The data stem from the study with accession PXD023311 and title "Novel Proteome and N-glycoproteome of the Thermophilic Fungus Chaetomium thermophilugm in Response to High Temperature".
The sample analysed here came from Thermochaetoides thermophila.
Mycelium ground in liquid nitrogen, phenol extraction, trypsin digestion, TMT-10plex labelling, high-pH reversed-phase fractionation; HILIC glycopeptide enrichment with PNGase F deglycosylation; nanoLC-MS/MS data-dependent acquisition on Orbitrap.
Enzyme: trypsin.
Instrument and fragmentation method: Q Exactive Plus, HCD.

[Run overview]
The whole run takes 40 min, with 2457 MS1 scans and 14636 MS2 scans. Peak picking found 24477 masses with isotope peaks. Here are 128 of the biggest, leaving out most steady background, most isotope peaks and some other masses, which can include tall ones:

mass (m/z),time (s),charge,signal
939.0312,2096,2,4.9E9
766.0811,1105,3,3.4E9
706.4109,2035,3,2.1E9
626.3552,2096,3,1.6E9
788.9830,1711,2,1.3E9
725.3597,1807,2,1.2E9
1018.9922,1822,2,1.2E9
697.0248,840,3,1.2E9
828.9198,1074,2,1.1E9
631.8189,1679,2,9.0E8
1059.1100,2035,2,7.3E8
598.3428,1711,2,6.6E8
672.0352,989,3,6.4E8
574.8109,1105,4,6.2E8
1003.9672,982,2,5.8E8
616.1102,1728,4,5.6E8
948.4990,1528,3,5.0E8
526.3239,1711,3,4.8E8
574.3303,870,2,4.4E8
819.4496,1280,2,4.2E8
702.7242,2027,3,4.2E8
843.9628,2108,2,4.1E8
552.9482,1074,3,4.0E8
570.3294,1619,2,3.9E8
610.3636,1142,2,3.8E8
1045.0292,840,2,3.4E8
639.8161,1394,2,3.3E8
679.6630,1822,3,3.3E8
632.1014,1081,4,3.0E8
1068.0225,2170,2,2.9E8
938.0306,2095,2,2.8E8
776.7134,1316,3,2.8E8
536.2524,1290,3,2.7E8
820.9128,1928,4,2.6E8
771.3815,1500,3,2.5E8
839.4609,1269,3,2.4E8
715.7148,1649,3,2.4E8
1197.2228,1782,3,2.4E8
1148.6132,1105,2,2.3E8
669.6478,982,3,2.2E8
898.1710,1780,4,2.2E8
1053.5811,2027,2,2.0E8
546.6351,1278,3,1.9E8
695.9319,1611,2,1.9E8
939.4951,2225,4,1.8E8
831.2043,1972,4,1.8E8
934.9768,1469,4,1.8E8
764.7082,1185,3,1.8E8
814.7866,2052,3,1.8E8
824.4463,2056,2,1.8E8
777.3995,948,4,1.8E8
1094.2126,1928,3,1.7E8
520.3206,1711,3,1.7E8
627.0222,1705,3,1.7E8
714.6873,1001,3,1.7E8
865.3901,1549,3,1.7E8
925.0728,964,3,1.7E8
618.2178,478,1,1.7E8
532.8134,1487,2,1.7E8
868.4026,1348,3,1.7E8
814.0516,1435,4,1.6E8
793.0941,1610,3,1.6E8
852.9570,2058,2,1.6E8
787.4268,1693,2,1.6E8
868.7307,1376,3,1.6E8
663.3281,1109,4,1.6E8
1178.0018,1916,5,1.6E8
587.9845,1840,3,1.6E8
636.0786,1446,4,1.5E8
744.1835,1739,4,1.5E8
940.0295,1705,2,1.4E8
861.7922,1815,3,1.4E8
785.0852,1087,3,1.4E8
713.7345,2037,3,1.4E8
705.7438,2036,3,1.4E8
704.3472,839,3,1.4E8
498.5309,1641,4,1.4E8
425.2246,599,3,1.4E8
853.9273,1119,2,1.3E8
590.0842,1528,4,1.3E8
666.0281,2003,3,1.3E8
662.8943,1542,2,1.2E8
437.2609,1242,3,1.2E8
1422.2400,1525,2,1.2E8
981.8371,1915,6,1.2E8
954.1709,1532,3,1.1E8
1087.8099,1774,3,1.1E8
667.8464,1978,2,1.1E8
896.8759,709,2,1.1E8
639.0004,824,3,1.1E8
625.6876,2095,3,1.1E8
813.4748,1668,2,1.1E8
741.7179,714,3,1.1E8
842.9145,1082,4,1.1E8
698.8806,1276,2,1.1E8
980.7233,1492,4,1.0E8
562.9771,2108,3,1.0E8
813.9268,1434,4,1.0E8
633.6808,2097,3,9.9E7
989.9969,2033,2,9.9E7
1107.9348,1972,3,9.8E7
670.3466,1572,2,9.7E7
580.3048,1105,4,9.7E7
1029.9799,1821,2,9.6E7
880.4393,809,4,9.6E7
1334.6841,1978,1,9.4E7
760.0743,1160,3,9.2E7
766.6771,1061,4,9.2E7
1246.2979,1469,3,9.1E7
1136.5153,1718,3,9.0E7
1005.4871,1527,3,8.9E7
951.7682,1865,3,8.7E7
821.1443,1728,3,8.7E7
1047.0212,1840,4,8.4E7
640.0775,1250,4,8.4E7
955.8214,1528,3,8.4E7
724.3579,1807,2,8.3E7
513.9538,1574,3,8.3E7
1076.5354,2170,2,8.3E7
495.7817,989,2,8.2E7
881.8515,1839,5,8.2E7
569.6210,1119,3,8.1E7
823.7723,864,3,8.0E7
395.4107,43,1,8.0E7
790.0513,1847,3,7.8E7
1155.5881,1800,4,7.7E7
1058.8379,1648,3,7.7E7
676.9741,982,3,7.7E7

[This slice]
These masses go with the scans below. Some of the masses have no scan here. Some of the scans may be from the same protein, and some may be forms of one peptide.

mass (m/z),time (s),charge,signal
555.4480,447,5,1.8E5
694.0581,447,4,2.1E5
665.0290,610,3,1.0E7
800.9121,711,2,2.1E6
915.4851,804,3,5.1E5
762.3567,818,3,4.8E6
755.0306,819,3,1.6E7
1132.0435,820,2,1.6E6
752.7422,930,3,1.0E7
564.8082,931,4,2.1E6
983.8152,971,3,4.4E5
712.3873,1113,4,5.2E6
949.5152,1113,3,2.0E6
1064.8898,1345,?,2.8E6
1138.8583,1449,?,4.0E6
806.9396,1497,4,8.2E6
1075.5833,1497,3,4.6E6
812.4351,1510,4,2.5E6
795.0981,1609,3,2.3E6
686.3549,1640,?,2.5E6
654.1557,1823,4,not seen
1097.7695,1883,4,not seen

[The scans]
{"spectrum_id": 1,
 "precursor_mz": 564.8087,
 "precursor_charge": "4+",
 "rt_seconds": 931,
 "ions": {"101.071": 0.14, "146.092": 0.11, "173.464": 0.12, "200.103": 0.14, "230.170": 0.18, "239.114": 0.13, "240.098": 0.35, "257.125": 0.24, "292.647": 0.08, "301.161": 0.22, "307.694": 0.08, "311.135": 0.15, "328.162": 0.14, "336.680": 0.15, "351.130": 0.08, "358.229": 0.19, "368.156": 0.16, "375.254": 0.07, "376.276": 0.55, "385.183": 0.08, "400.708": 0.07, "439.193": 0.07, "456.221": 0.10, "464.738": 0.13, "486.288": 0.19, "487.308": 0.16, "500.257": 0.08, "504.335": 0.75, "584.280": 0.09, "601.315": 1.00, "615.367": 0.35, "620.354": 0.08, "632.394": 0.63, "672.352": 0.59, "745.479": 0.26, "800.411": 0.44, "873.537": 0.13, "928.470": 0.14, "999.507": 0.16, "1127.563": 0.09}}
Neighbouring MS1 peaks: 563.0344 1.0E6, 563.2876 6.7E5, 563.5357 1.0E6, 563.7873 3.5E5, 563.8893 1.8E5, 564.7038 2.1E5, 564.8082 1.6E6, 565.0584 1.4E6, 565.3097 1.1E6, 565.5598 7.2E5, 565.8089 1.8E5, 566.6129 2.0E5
First choice: (+229.16)-QQDAQQAQQQQLQQK(+229.16) [99%]
Explained peaks:
- 376.28: y1+
- 504.34: y2+
- 632.39: y3+
- 745.48: y4+
- 873.54: y5+
- 358.23: b1+
- 486.29: b2+
- 601.32: b3+
- 672.35: b4+
- 800.41: b5+
- 928.47: b6+
- 999.51: b7+
- 1127.56: b8+
- 487.31: y2-NH3+
- 615.37: y3-NH3+
- 200.10: internal AQ
- 257.13: internal QQ
- 328.16: internal AQQ
- 385.18: internal QQQ
- 456.22: internal QQAQ
- 101.07: immonium Q
- 230.17: intact tag

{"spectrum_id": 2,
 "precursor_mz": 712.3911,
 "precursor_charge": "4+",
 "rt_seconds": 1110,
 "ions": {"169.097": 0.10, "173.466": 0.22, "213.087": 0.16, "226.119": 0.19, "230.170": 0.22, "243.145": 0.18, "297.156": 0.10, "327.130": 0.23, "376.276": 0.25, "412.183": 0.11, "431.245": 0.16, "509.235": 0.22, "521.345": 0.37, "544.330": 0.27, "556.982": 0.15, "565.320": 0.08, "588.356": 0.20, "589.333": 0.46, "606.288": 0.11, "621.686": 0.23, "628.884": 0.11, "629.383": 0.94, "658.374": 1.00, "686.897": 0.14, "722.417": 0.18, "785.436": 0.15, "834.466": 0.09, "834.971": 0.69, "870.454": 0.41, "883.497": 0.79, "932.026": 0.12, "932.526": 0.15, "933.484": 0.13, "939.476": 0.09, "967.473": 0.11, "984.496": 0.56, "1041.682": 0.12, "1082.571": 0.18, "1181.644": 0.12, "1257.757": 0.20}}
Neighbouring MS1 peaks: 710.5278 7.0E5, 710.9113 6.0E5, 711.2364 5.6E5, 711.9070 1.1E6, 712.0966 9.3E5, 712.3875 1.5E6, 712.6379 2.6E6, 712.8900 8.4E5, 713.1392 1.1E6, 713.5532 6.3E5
First choice: (+229.16)-NSLNPDNPPPQADPSQK(+229.16)PDK(+229.16) [99%]
Explained peaks:
- 376.28: y1+
- 588.36: y3+
- 1257.76: y7+
- 629.38: y7++
- 686.90: y8++
- 722.42: y9++
- 834.97: y11++
- 556.98: y11+++
- 883.50: y12++
- 589.33: y12+++
- 932.03: y13++
- 621.69: y13+++
- 431.25: b2+
- 544.33: b3+
- 658.37: b4+
- 870.45: b6+
- 984.50: b7+
- 967.47: b7-NH3+
- 213.09: internal PD
- 226.12: internal PQ
- 297.16: internal PQA
- 327.13: internal NPD
- 412.18: internal PQAD
- 509.24: internal PPQAD
- 606.29: internal PPPQAD
- 230.17: intact tag
- 932.53: y13++ isotope

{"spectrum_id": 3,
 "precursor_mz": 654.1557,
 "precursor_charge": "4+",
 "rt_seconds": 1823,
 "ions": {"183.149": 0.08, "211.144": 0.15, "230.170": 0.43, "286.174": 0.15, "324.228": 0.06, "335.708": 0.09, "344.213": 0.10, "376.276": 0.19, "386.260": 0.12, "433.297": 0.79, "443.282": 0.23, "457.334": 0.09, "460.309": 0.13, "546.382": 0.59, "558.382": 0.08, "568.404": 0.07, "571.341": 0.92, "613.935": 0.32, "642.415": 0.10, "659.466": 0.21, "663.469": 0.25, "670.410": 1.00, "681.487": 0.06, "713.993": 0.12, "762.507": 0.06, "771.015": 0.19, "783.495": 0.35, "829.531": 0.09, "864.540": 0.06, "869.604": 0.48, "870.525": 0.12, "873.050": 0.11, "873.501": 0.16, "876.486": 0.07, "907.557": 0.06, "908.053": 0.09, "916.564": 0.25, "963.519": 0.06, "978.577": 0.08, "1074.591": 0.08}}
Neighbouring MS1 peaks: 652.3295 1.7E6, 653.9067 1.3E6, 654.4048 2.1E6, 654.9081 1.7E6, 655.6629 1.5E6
First choice: (+229.16)-NVQVLSSN(+0.98)NTVK(+229.16)PLIIGK(+229.16) as its M+1 isotope [80%]; (+229.16)-NVQVLSSNN(+0.98)TVK(+229.16)PLIIGK(+229.16) as its M+1 isotope [5%]
Explained peaks for the first candidate:
- 376.28: y1+
- 433.30: y2+
- 546.38: y3+
- 659.47: y4+
- 869.60: y6+
- 613.94: y7++
- 663.47: y8++
- 713.99: y9++
- 771.02: y10++
- 344.21: b1+
- 443.28: b2+
- 571.34: b3+
- 670.41: b4+
- 783.50: b5+
- 870.53: b6+
- 762.51: y10-NH3++
- 642.42: a4+
- 183.15: internal PL-CO
- 211.14: internal PL
- 324.23: internal PLI
- 457.33: internal VK(+229.16)
- 558.38: internal TVK(+229.16)
- 568.40: internal K(+229.16)PL
- 681.49: internal K(+229.16)PLI
- 230.17: intact tag

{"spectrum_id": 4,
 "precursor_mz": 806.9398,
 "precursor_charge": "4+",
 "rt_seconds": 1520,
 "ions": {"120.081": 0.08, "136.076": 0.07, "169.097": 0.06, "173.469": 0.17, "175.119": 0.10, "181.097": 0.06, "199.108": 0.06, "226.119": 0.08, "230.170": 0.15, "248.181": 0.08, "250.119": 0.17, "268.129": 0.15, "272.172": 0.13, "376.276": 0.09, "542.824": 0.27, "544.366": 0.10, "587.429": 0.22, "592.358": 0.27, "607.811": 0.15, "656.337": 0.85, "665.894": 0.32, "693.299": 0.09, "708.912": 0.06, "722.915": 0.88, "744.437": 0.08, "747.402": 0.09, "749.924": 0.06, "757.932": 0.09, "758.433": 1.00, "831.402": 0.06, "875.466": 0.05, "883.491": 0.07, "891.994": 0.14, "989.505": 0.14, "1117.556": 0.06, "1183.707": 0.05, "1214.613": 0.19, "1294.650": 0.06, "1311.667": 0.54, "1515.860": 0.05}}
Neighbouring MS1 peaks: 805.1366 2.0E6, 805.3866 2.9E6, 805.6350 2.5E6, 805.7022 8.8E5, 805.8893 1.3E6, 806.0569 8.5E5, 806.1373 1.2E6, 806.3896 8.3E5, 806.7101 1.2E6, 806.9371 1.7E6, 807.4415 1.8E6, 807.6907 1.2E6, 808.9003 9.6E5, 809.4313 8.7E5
First choice: (+229.16)-K(+229.16)PPSTDVFNAPTSIPPQNQTSSSPLR [98%]
Explained peaks:
- 175.12: y1+
- 747.40: y7+
- 875.47: y8+
- 989.51: y9+
- 1117.56: y10+
- 1214.61: y11+
- 607.81: y11++
- 1311.67: y12+
- 656.34: y12++
- 587.43: b1+
- 542.82: b6++
- 1183.71: b7+
- 592.36: b7++
- 665.89: b8++
- 722.92: b9++
- 1515.86: b10+
- 758.43: b10++
- 1294.65: y12-NH3+
- 749.92: b10-NH3++
- 891.99: b13-H2O++
- 169.10: internal AP
- 181.10: internal PT-H2O
- 199.11: internal PT
- 226.12: internal PQ
- 120.08: immonium F
- 230.17: intact tag

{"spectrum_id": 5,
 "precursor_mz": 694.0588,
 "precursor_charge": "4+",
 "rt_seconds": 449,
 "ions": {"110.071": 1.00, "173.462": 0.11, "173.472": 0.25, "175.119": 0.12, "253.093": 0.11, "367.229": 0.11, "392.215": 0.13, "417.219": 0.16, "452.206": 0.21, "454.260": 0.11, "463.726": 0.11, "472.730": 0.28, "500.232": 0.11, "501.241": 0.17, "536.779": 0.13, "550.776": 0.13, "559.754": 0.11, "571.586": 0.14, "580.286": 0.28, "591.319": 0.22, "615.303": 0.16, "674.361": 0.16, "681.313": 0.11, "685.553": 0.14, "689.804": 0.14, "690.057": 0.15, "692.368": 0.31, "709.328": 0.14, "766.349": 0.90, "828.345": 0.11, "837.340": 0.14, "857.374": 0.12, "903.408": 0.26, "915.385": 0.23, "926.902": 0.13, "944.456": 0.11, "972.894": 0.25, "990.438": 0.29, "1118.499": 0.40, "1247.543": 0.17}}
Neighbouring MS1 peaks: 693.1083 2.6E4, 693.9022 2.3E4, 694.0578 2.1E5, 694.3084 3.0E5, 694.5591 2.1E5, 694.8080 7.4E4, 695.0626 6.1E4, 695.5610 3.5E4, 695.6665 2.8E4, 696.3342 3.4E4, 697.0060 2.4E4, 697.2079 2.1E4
First choice: (+229.16)-HSHTHDGVEC(+57.02)HEGASHGEYGANR [99%]
Explained peaks:
- 175.12: y1+
- 417.22: y4+
- 580.29: y5+
- 709.33: y6+
- 766.35: y7+
- 903.41: y8+
- 452.21: y8++
- 990.44: y9+
- 1118.50: y11+
- 559.75: y11++
- 1247.54: y12+
- 837.34: y15++
- 915.39: y17++
- 972.89: y18++
- 367.23: b1+
- 454.26: b2+
- 591.32: b3+
- 692.37: b4+
- 944.46: b6+
- 472.73: b6++
- 501.24: b7++
- 550.78: b8++
- 615.30: b9++
- 571.59: b13+++
- 674.36: b4-H2O+
- 463.73: b6-H2O++
- 926.90: b15-H2O++
- 689.80: prec-NH3++++
- 253.09: internal HD
- 110.07: immonium H
- 690.06: prec-NH3++++ isotope

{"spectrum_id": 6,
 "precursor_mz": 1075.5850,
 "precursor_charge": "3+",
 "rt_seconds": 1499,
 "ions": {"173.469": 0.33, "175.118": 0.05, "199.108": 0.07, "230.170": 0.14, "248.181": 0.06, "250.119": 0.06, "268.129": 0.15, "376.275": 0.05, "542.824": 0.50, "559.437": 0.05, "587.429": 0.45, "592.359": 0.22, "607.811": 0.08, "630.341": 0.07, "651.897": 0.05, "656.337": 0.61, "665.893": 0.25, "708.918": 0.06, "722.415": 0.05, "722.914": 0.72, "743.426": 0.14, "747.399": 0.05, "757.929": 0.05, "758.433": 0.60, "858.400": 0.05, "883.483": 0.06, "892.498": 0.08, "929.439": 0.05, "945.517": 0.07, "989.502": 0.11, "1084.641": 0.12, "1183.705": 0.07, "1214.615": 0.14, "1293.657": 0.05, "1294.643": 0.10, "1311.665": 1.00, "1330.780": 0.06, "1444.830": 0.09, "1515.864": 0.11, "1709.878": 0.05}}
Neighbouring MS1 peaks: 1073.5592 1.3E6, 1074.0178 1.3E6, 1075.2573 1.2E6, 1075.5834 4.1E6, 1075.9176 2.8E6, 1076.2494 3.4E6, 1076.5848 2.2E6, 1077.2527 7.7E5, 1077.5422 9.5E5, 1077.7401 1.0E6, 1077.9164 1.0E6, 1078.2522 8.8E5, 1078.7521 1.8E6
The same neutral mass as scan 4, at another charge and at about the same time. Recurring here: scan 4's b10++, y1+, y7+, y9+, y11+, y11++, y12+ and y12++.
First choice: (+229.16)-K(+229.16)PPSTDVFNAPTSIPPQNQTSSSPLR [90%]
Explained peaks:
- 175.12: y1+
- 747.40: y7+
- 989.50: y9+
- 1214.62: y11+
- 607.81: y11++
- 1311.67: y12+
- 656.34: y12++
- 1709.88: y16+
- 587.43: b1+
- 1084.64: b6+
- 542.82: b6++
- 1183.71: b7+
- 592.36: b7++
- 1330.78: b8+
- 665.89: b8++
- 1444.83: b9+
- 722.91: b9++
- 1515.86: b10+
- 758.43: b10++
- 1293.66: y12-H2O+
- 1294.64: y12-NH3+
- 559.44: a1+
- 199.11: internal PT
- 230.17: intact tag

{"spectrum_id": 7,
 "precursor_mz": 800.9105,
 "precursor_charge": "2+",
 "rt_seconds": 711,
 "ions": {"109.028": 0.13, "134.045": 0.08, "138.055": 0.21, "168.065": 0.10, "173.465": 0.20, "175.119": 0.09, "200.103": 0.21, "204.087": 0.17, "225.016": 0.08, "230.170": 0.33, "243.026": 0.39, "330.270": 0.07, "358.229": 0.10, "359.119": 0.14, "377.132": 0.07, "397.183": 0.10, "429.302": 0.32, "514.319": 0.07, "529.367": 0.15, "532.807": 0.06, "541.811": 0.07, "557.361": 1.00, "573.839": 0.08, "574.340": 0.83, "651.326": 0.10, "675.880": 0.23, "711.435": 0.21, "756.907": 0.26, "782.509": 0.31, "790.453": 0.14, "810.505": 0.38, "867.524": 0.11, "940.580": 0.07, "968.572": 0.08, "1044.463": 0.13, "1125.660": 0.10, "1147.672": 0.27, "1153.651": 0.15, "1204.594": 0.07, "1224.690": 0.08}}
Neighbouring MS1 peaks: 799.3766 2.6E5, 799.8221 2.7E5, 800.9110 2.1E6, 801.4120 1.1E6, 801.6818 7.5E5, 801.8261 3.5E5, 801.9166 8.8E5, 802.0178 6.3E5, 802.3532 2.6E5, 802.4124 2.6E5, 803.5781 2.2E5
First choice: K(+229.16)AQPGVGTGGAAQDD [95%]
Explained peaks:
- 134.05: y1+
- 377.13: y3+
- 1044.46: y12+
- 429.30: b2+
- 557.36: b3+
- 711.44: b5+
- 810.51: b6+
- 867.52: b7+
- 968.57: b8+
- 541.81: b10++
- 1153.65: b11+
- 1224.69: b12+
- 359.12: y3-H2O+
- 532.81: b10-H2O++
- 330.27: a1+
- 529.37: a3+
- 782.51: a6+
- 940.58: a8+
- 1125.66: a11+
- 200.10: internal AQ
- 230.17: intact tag

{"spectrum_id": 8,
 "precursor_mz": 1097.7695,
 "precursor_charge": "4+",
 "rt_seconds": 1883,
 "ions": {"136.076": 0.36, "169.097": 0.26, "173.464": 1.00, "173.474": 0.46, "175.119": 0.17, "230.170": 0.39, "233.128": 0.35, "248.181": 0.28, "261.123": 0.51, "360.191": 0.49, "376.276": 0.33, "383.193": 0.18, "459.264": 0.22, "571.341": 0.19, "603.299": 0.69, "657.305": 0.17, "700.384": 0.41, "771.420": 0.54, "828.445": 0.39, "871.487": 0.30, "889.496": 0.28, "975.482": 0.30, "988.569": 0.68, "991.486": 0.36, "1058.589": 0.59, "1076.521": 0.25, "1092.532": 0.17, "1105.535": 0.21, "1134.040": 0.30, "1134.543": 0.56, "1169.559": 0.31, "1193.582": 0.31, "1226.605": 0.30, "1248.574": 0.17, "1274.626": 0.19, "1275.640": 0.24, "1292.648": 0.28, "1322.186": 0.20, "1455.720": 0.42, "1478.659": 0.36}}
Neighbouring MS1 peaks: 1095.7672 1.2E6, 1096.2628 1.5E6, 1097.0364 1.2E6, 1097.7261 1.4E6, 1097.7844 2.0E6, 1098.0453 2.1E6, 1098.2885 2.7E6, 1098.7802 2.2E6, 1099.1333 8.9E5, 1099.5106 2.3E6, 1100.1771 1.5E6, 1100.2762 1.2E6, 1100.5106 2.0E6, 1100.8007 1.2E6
First choice: (+229.16)-AAAQEAGM(+15.99)TGDTEPYVVIAGPANTYAHYVTTPEEYAVQR as its M+1 isotope [80%]
Explained peaks:
- 175.12: y1+
- 991.49: y8+
- 1092.53: y9+
- 1193.58: y10+
- 1292.65: y11+
- 1455.72: y12+
- 1105.54: y19++
- 1134.04: y20++
- 1169.56: y21++
- 1275.64: y23++
- 571.34: b4+
- 700.38: b5+
- 771.42: b6+
- 828.45: b7+
- 975.48: b8+
- 1076.52: b9+
- 1248.57: b11+
- 1478.66: b13+
- 1274.63: y11-H2O+
- 169.10: internal PA
- 233.13: internal PY-CO
- 261.12: internal PY
- 360.19: internal PYV
- 459.26: internal PYVV
- 136.08: immonium Y
- 230.17: intact tag
- 1134.54: y20++ isotope

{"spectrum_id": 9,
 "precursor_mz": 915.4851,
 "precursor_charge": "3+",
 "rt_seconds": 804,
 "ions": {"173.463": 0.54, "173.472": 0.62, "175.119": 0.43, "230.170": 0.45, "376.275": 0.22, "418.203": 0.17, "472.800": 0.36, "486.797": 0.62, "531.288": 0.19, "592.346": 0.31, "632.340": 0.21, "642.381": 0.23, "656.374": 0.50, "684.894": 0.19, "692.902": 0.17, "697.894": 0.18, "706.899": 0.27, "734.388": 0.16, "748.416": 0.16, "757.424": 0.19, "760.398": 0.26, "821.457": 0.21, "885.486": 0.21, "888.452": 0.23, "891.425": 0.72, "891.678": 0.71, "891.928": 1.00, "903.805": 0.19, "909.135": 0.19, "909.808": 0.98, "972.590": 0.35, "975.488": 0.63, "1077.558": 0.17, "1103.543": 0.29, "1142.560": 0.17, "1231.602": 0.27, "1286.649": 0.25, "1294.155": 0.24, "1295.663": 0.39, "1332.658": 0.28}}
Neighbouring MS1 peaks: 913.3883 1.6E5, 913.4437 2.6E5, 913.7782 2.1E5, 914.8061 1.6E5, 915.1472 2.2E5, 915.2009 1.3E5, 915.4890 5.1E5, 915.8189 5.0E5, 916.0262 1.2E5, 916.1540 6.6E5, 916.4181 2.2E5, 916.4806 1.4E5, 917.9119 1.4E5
First choice: (+229.16)-QK(+229.16)QEPNQTTQQSQQTLQDR [99%]
Explained peaks:
- 175.12: y1+
- 418.20: y3+
- 531.29: y4+
- 632.34: y5+
- 760.40: y6+
- 888.45: y7+
- 975.49: y8+
- 1103.54: y9+
- 1231.60: y10+
- 1332.66: y11+
- 972.59: b4+
- 486.80: b4++
- 592.35: b6++
- 656.37: b7++
- 706.90: b8++
- 757.42: b9++
- 821.46: b10++
- 885.49: b11++
- 697.89: b8-H2O++
- 748.42: b9-H2O++
- 909.81: prec-NH3+++
- 230.17: intact tag

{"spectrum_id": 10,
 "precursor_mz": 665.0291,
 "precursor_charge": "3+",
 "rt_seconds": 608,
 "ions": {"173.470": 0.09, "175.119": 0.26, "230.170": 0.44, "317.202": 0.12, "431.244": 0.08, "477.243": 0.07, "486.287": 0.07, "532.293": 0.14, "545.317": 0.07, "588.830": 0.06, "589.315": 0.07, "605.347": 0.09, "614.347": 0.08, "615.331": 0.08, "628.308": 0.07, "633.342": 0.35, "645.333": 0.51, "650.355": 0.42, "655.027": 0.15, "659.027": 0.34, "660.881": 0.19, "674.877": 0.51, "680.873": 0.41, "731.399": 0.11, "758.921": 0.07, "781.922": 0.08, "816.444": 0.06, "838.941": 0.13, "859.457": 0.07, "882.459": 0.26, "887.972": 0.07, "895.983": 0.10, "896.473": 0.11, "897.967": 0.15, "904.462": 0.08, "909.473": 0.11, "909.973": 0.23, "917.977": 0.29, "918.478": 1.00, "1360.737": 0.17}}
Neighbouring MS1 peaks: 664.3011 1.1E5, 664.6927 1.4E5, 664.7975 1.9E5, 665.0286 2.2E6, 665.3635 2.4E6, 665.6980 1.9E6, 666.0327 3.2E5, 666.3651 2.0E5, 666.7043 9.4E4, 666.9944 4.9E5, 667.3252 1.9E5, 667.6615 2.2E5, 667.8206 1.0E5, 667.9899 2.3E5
First choice: (+229.16)-SNTTPSSSK(+229.16)PAGGSTR [99%]
Explained peaks:
- 175.12: y1+
- 477.24: y5+
- 645.33: y7+
- 545.32: y9++
- 588.83: y10++
- 1360.74: y12+
- 680.87: y12++
- 731.40: y13++
- 781.92: y14++
- 838.94: y15++
- 317.20: b1+
- 431.24: b2+
- 532.29: b3+
- 633.34: b4+
- 904.46: b7+
- 674.88: b9++
- 758.92: b11++
- 859.46: b14++
- 909.97: b15++
- 628.31: y7-NH3+
- 615.33: b4-H2O+
- 605.35: a4+
- 659.03: prec-H2O+++
- 230.17: intact tag

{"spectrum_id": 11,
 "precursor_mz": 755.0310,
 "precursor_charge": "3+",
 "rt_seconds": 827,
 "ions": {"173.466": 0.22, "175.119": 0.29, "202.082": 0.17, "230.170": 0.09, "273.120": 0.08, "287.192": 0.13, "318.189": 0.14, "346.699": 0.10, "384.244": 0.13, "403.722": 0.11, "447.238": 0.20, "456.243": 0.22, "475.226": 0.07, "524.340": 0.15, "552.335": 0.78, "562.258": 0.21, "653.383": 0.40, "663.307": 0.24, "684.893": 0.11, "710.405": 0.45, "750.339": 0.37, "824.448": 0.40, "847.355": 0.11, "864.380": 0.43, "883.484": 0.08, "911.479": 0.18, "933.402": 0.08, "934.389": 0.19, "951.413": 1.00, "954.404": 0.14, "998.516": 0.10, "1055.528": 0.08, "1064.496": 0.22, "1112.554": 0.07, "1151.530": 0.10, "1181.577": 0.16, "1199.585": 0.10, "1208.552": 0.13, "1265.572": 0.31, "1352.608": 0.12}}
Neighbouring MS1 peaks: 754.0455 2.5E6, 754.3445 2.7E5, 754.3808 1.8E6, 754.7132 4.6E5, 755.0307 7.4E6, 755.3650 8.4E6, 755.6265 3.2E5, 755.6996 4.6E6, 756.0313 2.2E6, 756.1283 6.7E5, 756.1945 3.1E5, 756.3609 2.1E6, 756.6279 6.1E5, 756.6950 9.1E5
First choice: (+229.16)-GPPATGNSSGGSLSNSTSNADR [99%]
Explained peaks:
- 175.12: y1+
- 475.23: y4+
- 562.26: y5+
- 663.31: y6+
- 750.34: y7+
- 864.38: y8+
- 951.41: y9+
- 1064.50: y10+
- 1151.53: y11+
- 1208.55: y12+
- 1265.57: y13+
- 1352.61: y14+
- 287.19: b1+
- 384.24: b2+
- 552.34: b4+
- 653.38: b5+
- 710.41: b6+
- 824.45: b7+
- 911.48: b8+
- 998.52: b9+
- 1055.53: b10+
- 1112.55: b11+
- 1199.59: b12+
- 273.12: y2-NH3+
- 847.36: y8-NH3+
- 933.40: y9-H2O+
- 934.39: y9-NH3+
- 1181.58: b12-H2O+
- 524.34: a4+
- 883.48: a8+
- 202.08: internal NS
- 230.17: intact tag

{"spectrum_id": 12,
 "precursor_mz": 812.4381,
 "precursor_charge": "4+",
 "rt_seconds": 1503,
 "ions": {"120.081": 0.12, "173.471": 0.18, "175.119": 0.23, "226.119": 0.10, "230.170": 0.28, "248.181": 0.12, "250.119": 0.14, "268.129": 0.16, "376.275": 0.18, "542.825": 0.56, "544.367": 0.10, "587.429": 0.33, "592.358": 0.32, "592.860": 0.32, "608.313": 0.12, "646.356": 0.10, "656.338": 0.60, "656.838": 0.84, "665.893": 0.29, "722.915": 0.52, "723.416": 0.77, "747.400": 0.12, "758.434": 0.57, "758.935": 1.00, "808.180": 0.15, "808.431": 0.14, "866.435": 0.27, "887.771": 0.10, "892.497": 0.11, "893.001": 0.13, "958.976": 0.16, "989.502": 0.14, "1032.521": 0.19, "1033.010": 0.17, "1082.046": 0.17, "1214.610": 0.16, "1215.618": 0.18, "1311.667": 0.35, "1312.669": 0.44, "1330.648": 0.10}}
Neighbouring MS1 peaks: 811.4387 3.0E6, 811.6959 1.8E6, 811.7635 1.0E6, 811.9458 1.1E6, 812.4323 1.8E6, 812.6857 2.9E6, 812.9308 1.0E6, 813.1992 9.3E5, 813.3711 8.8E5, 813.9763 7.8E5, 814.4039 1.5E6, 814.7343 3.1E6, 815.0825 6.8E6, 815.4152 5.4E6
First choice: unassigned

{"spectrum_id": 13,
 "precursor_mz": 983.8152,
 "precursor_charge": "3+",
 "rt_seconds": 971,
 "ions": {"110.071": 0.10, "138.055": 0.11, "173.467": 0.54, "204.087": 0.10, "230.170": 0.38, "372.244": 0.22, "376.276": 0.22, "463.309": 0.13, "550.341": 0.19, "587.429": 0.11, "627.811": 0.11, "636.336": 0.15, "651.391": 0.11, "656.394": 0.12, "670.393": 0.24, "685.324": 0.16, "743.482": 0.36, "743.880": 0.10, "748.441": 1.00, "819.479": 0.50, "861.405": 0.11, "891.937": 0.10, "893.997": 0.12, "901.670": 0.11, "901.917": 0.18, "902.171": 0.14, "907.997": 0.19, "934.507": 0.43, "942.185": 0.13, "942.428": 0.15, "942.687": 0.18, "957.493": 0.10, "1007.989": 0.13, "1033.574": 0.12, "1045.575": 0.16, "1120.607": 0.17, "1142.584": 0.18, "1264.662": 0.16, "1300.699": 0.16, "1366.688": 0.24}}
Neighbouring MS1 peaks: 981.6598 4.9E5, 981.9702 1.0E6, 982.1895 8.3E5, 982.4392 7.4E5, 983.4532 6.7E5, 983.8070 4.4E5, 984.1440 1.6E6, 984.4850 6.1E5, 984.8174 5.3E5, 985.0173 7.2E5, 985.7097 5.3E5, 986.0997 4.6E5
First choice: (+229.16)-K(+229.16)SS(+79.97)PSNDDSQTGSSVDAPTSSK(+229.16) [85%]; (+229.16)-K(+229.16)S(+79.97)SPSNDDSQTGSSVDAPTSSK(+229.16) [15%]
Too few site-determining ions to place the modification firmly.
Explained peaks for the first candidate:
- 376.28: y1+
- 463.31: y2+
- 550.34: y3+
- 651.39: y4+
- 748.44: y5+
- 819.48: y6+
- 934.51: y7+
- 1033.57: y8+
- 1120.61: y9+
- 1264.66: y11+
- 587.43: b1+
- 627.81: b7++
- 685.32: b8++
- 743.48: b3-H3PO4+
- 372.24: b3-H3PO4++
- 636.34: b8-H3PO4++
- 743.88: b10-H3PO4++
- 230.17: intact tag

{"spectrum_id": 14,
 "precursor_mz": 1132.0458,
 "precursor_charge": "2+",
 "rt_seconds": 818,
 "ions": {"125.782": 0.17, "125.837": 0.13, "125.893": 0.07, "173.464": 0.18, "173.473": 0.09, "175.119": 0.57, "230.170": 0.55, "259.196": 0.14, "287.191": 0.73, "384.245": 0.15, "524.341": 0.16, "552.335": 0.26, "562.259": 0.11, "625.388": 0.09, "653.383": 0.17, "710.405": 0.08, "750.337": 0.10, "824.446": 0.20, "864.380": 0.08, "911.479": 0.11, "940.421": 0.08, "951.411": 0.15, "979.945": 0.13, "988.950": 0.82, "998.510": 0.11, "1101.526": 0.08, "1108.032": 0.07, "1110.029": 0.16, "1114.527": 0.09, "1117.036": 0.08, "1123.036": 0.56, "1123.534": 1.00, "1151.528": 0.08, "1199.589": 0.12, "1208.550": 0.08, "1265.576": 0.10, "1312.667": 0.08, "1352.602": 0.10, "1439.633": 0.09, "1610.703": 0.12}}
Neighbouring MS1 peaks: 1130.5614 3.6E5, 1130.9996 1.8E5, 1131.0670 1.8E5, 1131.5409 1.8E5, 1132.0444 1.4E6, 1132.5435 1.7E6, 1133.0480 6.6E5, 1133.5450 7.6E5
The same neutral mass as scan 11, in a different charge state and at about the same time. Shared peaks include that scan's y5+, y7+, y8+, y9+, y11+, y12+, y13+ and y14+.
First choice: (+229.16)-GPPATGNSSGGSLSNSTSNADR [99%]
Explained peaks:
- 175.12: y1+
- 562.26: y5+
- 750.34: y7+
- 864.38: y8+
- 951.41: y9+
- 1151.53: y11+
- 1208.55: y12+
- 1265.58: y13+
- 1352.60: y14+
- 1439.63: y15+
- 1610.70: y17+
- 940.42: y20++
- 988.95: y21++
- 287.19: b1+
- 384.25: b2+
- 552.34: b4+
- 653.38: b5+
- 710.41: b6+
- 824.45: b7+
- 911.48: b8+
- 998.51: b9+
- 1199.59: b12+
- 1312.67: b13+
- 979.95: y21-H2O++
- 259.20: a1+
- 524.34: a4+
- 625.39: a5+
- 1123.04: prec-H2O++
- 1123.53: prec-NH3++
- 230.17: intact tag

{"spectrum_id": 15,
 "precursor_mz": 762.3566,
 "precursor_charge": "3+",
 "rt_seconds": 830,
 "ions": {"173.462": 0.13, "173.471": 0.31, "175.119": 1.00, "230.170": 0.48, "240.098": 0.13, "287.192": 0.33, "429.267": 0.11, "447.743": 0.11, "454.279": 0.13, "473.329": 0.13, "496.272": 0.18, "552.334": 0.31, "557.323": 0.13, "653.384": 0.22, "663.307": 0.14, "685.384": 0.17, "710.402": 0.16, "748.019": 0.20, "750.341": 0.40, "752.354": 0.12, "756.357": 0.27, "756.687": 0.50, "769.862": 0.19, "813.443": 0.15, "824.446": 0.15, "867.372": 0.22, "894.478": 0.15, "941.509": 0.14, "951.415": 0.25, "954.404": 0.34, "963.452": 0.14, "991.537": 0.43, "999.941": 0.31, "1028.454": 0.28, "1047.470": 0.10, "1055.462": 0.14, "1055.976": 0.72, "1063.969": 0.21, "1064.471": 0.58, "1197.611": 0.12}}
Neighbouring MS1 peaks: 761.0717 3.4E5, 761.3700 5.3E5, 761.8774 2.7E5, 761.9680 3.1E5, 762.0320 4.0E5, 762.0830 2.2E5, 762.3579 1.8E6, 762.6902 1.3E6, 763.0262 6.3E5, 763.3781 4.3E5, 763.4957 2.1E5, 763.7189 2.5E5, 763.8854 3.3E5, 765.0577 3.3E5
First choice: no confident match

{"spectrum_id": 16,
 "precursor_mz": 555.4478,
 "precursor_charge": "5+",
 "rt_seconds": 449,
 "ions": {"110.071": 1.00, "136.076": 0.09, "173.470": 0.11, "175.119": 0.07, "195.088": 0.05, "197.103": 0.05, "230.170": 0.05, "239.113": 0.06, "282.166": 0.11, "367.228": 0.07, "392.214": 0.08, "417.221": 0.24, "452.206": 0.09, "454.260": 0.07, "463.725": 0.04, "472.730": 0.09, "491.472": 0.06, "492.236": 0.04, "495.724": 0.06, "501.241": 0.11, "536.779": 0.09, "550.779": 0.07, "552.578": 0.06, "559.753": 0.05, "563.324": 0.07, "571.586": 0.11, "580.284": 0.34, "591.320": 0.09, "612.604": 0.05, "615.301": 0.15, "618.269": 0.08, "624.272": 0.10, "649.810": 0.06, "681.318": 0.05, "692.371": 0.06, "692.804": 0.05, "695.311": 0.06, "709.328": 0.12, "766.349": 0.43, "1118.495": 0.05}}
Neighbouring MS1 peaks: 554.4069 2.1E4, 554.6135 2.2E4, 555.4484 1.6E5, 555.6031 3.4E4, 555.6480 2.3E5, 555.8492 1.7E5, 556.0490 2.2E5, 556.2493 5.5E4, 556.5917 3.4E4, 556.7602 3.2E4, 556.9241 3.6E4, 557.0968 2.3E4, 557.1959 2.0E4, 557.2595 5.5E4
Same neutral mass as scan 5, in a different charge state and at about the same time. The peaks in common include that scan's y1+, y4+, y5+, y6+, y7+, y8++, y11+ and y11++.
First choice: (+229.16)-HSHTHDGVEC(+57.02)HEGASHGEYGANR [99%]
Explained peaks:
- 175.12: y1+
- 417.22: y4+
- 580.28: y5+
- 709.33: y6+
- 766.35: y7+
- 452.21: y8++
- 495.72: y9++
- 1118.50: y11+
- 559.75: y11++
- 624.27: y12++
- 692.80: y13++
- 367.23: b1+
- 454.26: b2+
- 591.32: b3+
- 692.37: b4+
- 472.73: b6++
- 501.24: b7++
- 550.78: b8++
- 615.30: b9++
- 695.31: b10++
- 552.58: b12+++
- 571.59: b13+++
- 463.73: b6-H2O++
- 492.24: b7-H2O++
- 563.32: a3+
- 195.09: internal HG
- 239.11: internal HT
- 110.07: immonium H
- 136.08: immonium Y
- 230.17: intact tag

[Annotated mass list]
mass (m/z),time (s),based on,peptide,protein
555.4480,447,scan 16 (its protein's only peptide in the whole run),(+229.16)-HSHTHDGVEC(+57.02)HEGASHGEYGANR,Phospholipase (G0S8L2) (rests on one peptide)
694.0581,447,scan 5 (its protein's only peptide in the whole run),(+229.16)-HSHTHDGVEC(+57.02)HEGASHGEYGANR,Phospholipase (G0S8L2) (rests on one peptide)
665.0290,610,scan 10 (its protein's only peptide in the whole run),(+229.16)-SNTTPSSSK(+229.16)PAGGSTR,tRNA pseudouridine synthase 1 (G0S3J9) (rests on one peptide)
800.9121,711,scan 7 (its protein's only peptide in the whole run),K(+229.16)AQPGVGTGGAAQDD,T-complex protein 1 subunit gamma (G0RZC0) (rests on one peptide)
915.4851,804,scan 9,(+229.16)-QK(+229.16)QEPNQTTQQSQQTLQDR,Uncharacterized protein (G0S0W9)
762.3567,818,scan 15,no label,-
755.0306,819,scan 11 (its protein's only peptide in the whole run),(+229.16)-GPPATGNSSGGSLSNSTSNADR,Uncharacterized protein (G0S442) (rests on one peptide)
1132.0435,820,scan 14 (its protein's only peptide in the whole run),(+229.16)-GPPATGNSSGGSLSNSTSNADR,Uncharacterized protein (G0S442) (rests on one peptide)
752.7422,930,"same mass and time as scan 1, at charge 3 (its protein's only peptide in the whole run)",(+229.16)-QQDAQQAQQQQLQQK(+229.16),FHA domain-containing protein (G0RZU1) (rests on one peptide)
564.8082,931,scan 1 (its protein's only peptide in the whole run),(+229.16)-QQDAQQAQQQQLQQK(+229.16),FHA domain-containing protein (G0RZU1) (rests on one peptide)
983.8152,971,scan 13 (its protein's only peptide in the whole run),(+229.16)-K(+229.16)SS(+79.97)PSNDDSQTGSSVDAPTSSK(+229.16) (site uncertain),Putative ADP-ribosylation factor (G0S432) (rests on one peptide)
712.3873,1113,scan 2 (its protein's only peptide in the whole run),(+229.16)-NSLNPDNPPPQADPSQK(+229.16)PDK(+229.16),Mitochondrial exoribonuclease II-like protein (G0SEU5) (rests on one peptide)
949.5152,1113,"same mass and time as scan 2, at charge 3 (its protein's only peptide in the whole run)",(+229.16)-NSLNPDNPPPQADPSQK(+229.16)PDK(+229.16),Mitochondrial exoribonuclease II-like protein (G0SEU5) (rests on one peptide)
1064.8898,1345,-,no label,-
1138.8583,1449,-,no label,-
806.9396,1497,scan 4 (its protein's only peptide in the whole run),(+229.16)-K(+229.16)PPSTDVFNAPTSIPPQNQTSSSPLR,Uncharacterized protein (G0S715) (rests on one peptide)
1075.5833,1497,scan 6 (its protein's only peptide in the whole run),(+229.16)-K(+229.16)PPSTDVFNAPTSIPPQNQTSSSPLR,Uncharacterized protein (G0S715) (rests on one peptide)
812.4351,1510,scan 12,no label,-
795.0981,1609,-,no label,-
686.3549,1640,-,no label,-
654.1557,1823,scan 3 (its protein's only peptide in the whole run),(+229.16)-NVQVLSSN(+0.98)NTVK(+229.16)PLIIGK(+229.16) as its M+1 isotope (uncertain),Endonuclease/exonuclease/phosphatase domain-containing protein (G0SEN2) (rests on one peptide)
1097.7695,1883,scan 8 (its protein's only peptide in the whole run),(+229.16)-AAAQEAGM(+15.99)TGDTEPYVVIAGPANTYAHYVTTPEEYAVQR as its M+1 isotope (uncertain),"Neutral ceramidase (G0SA72), if the peptide is right (rests on one peptide)"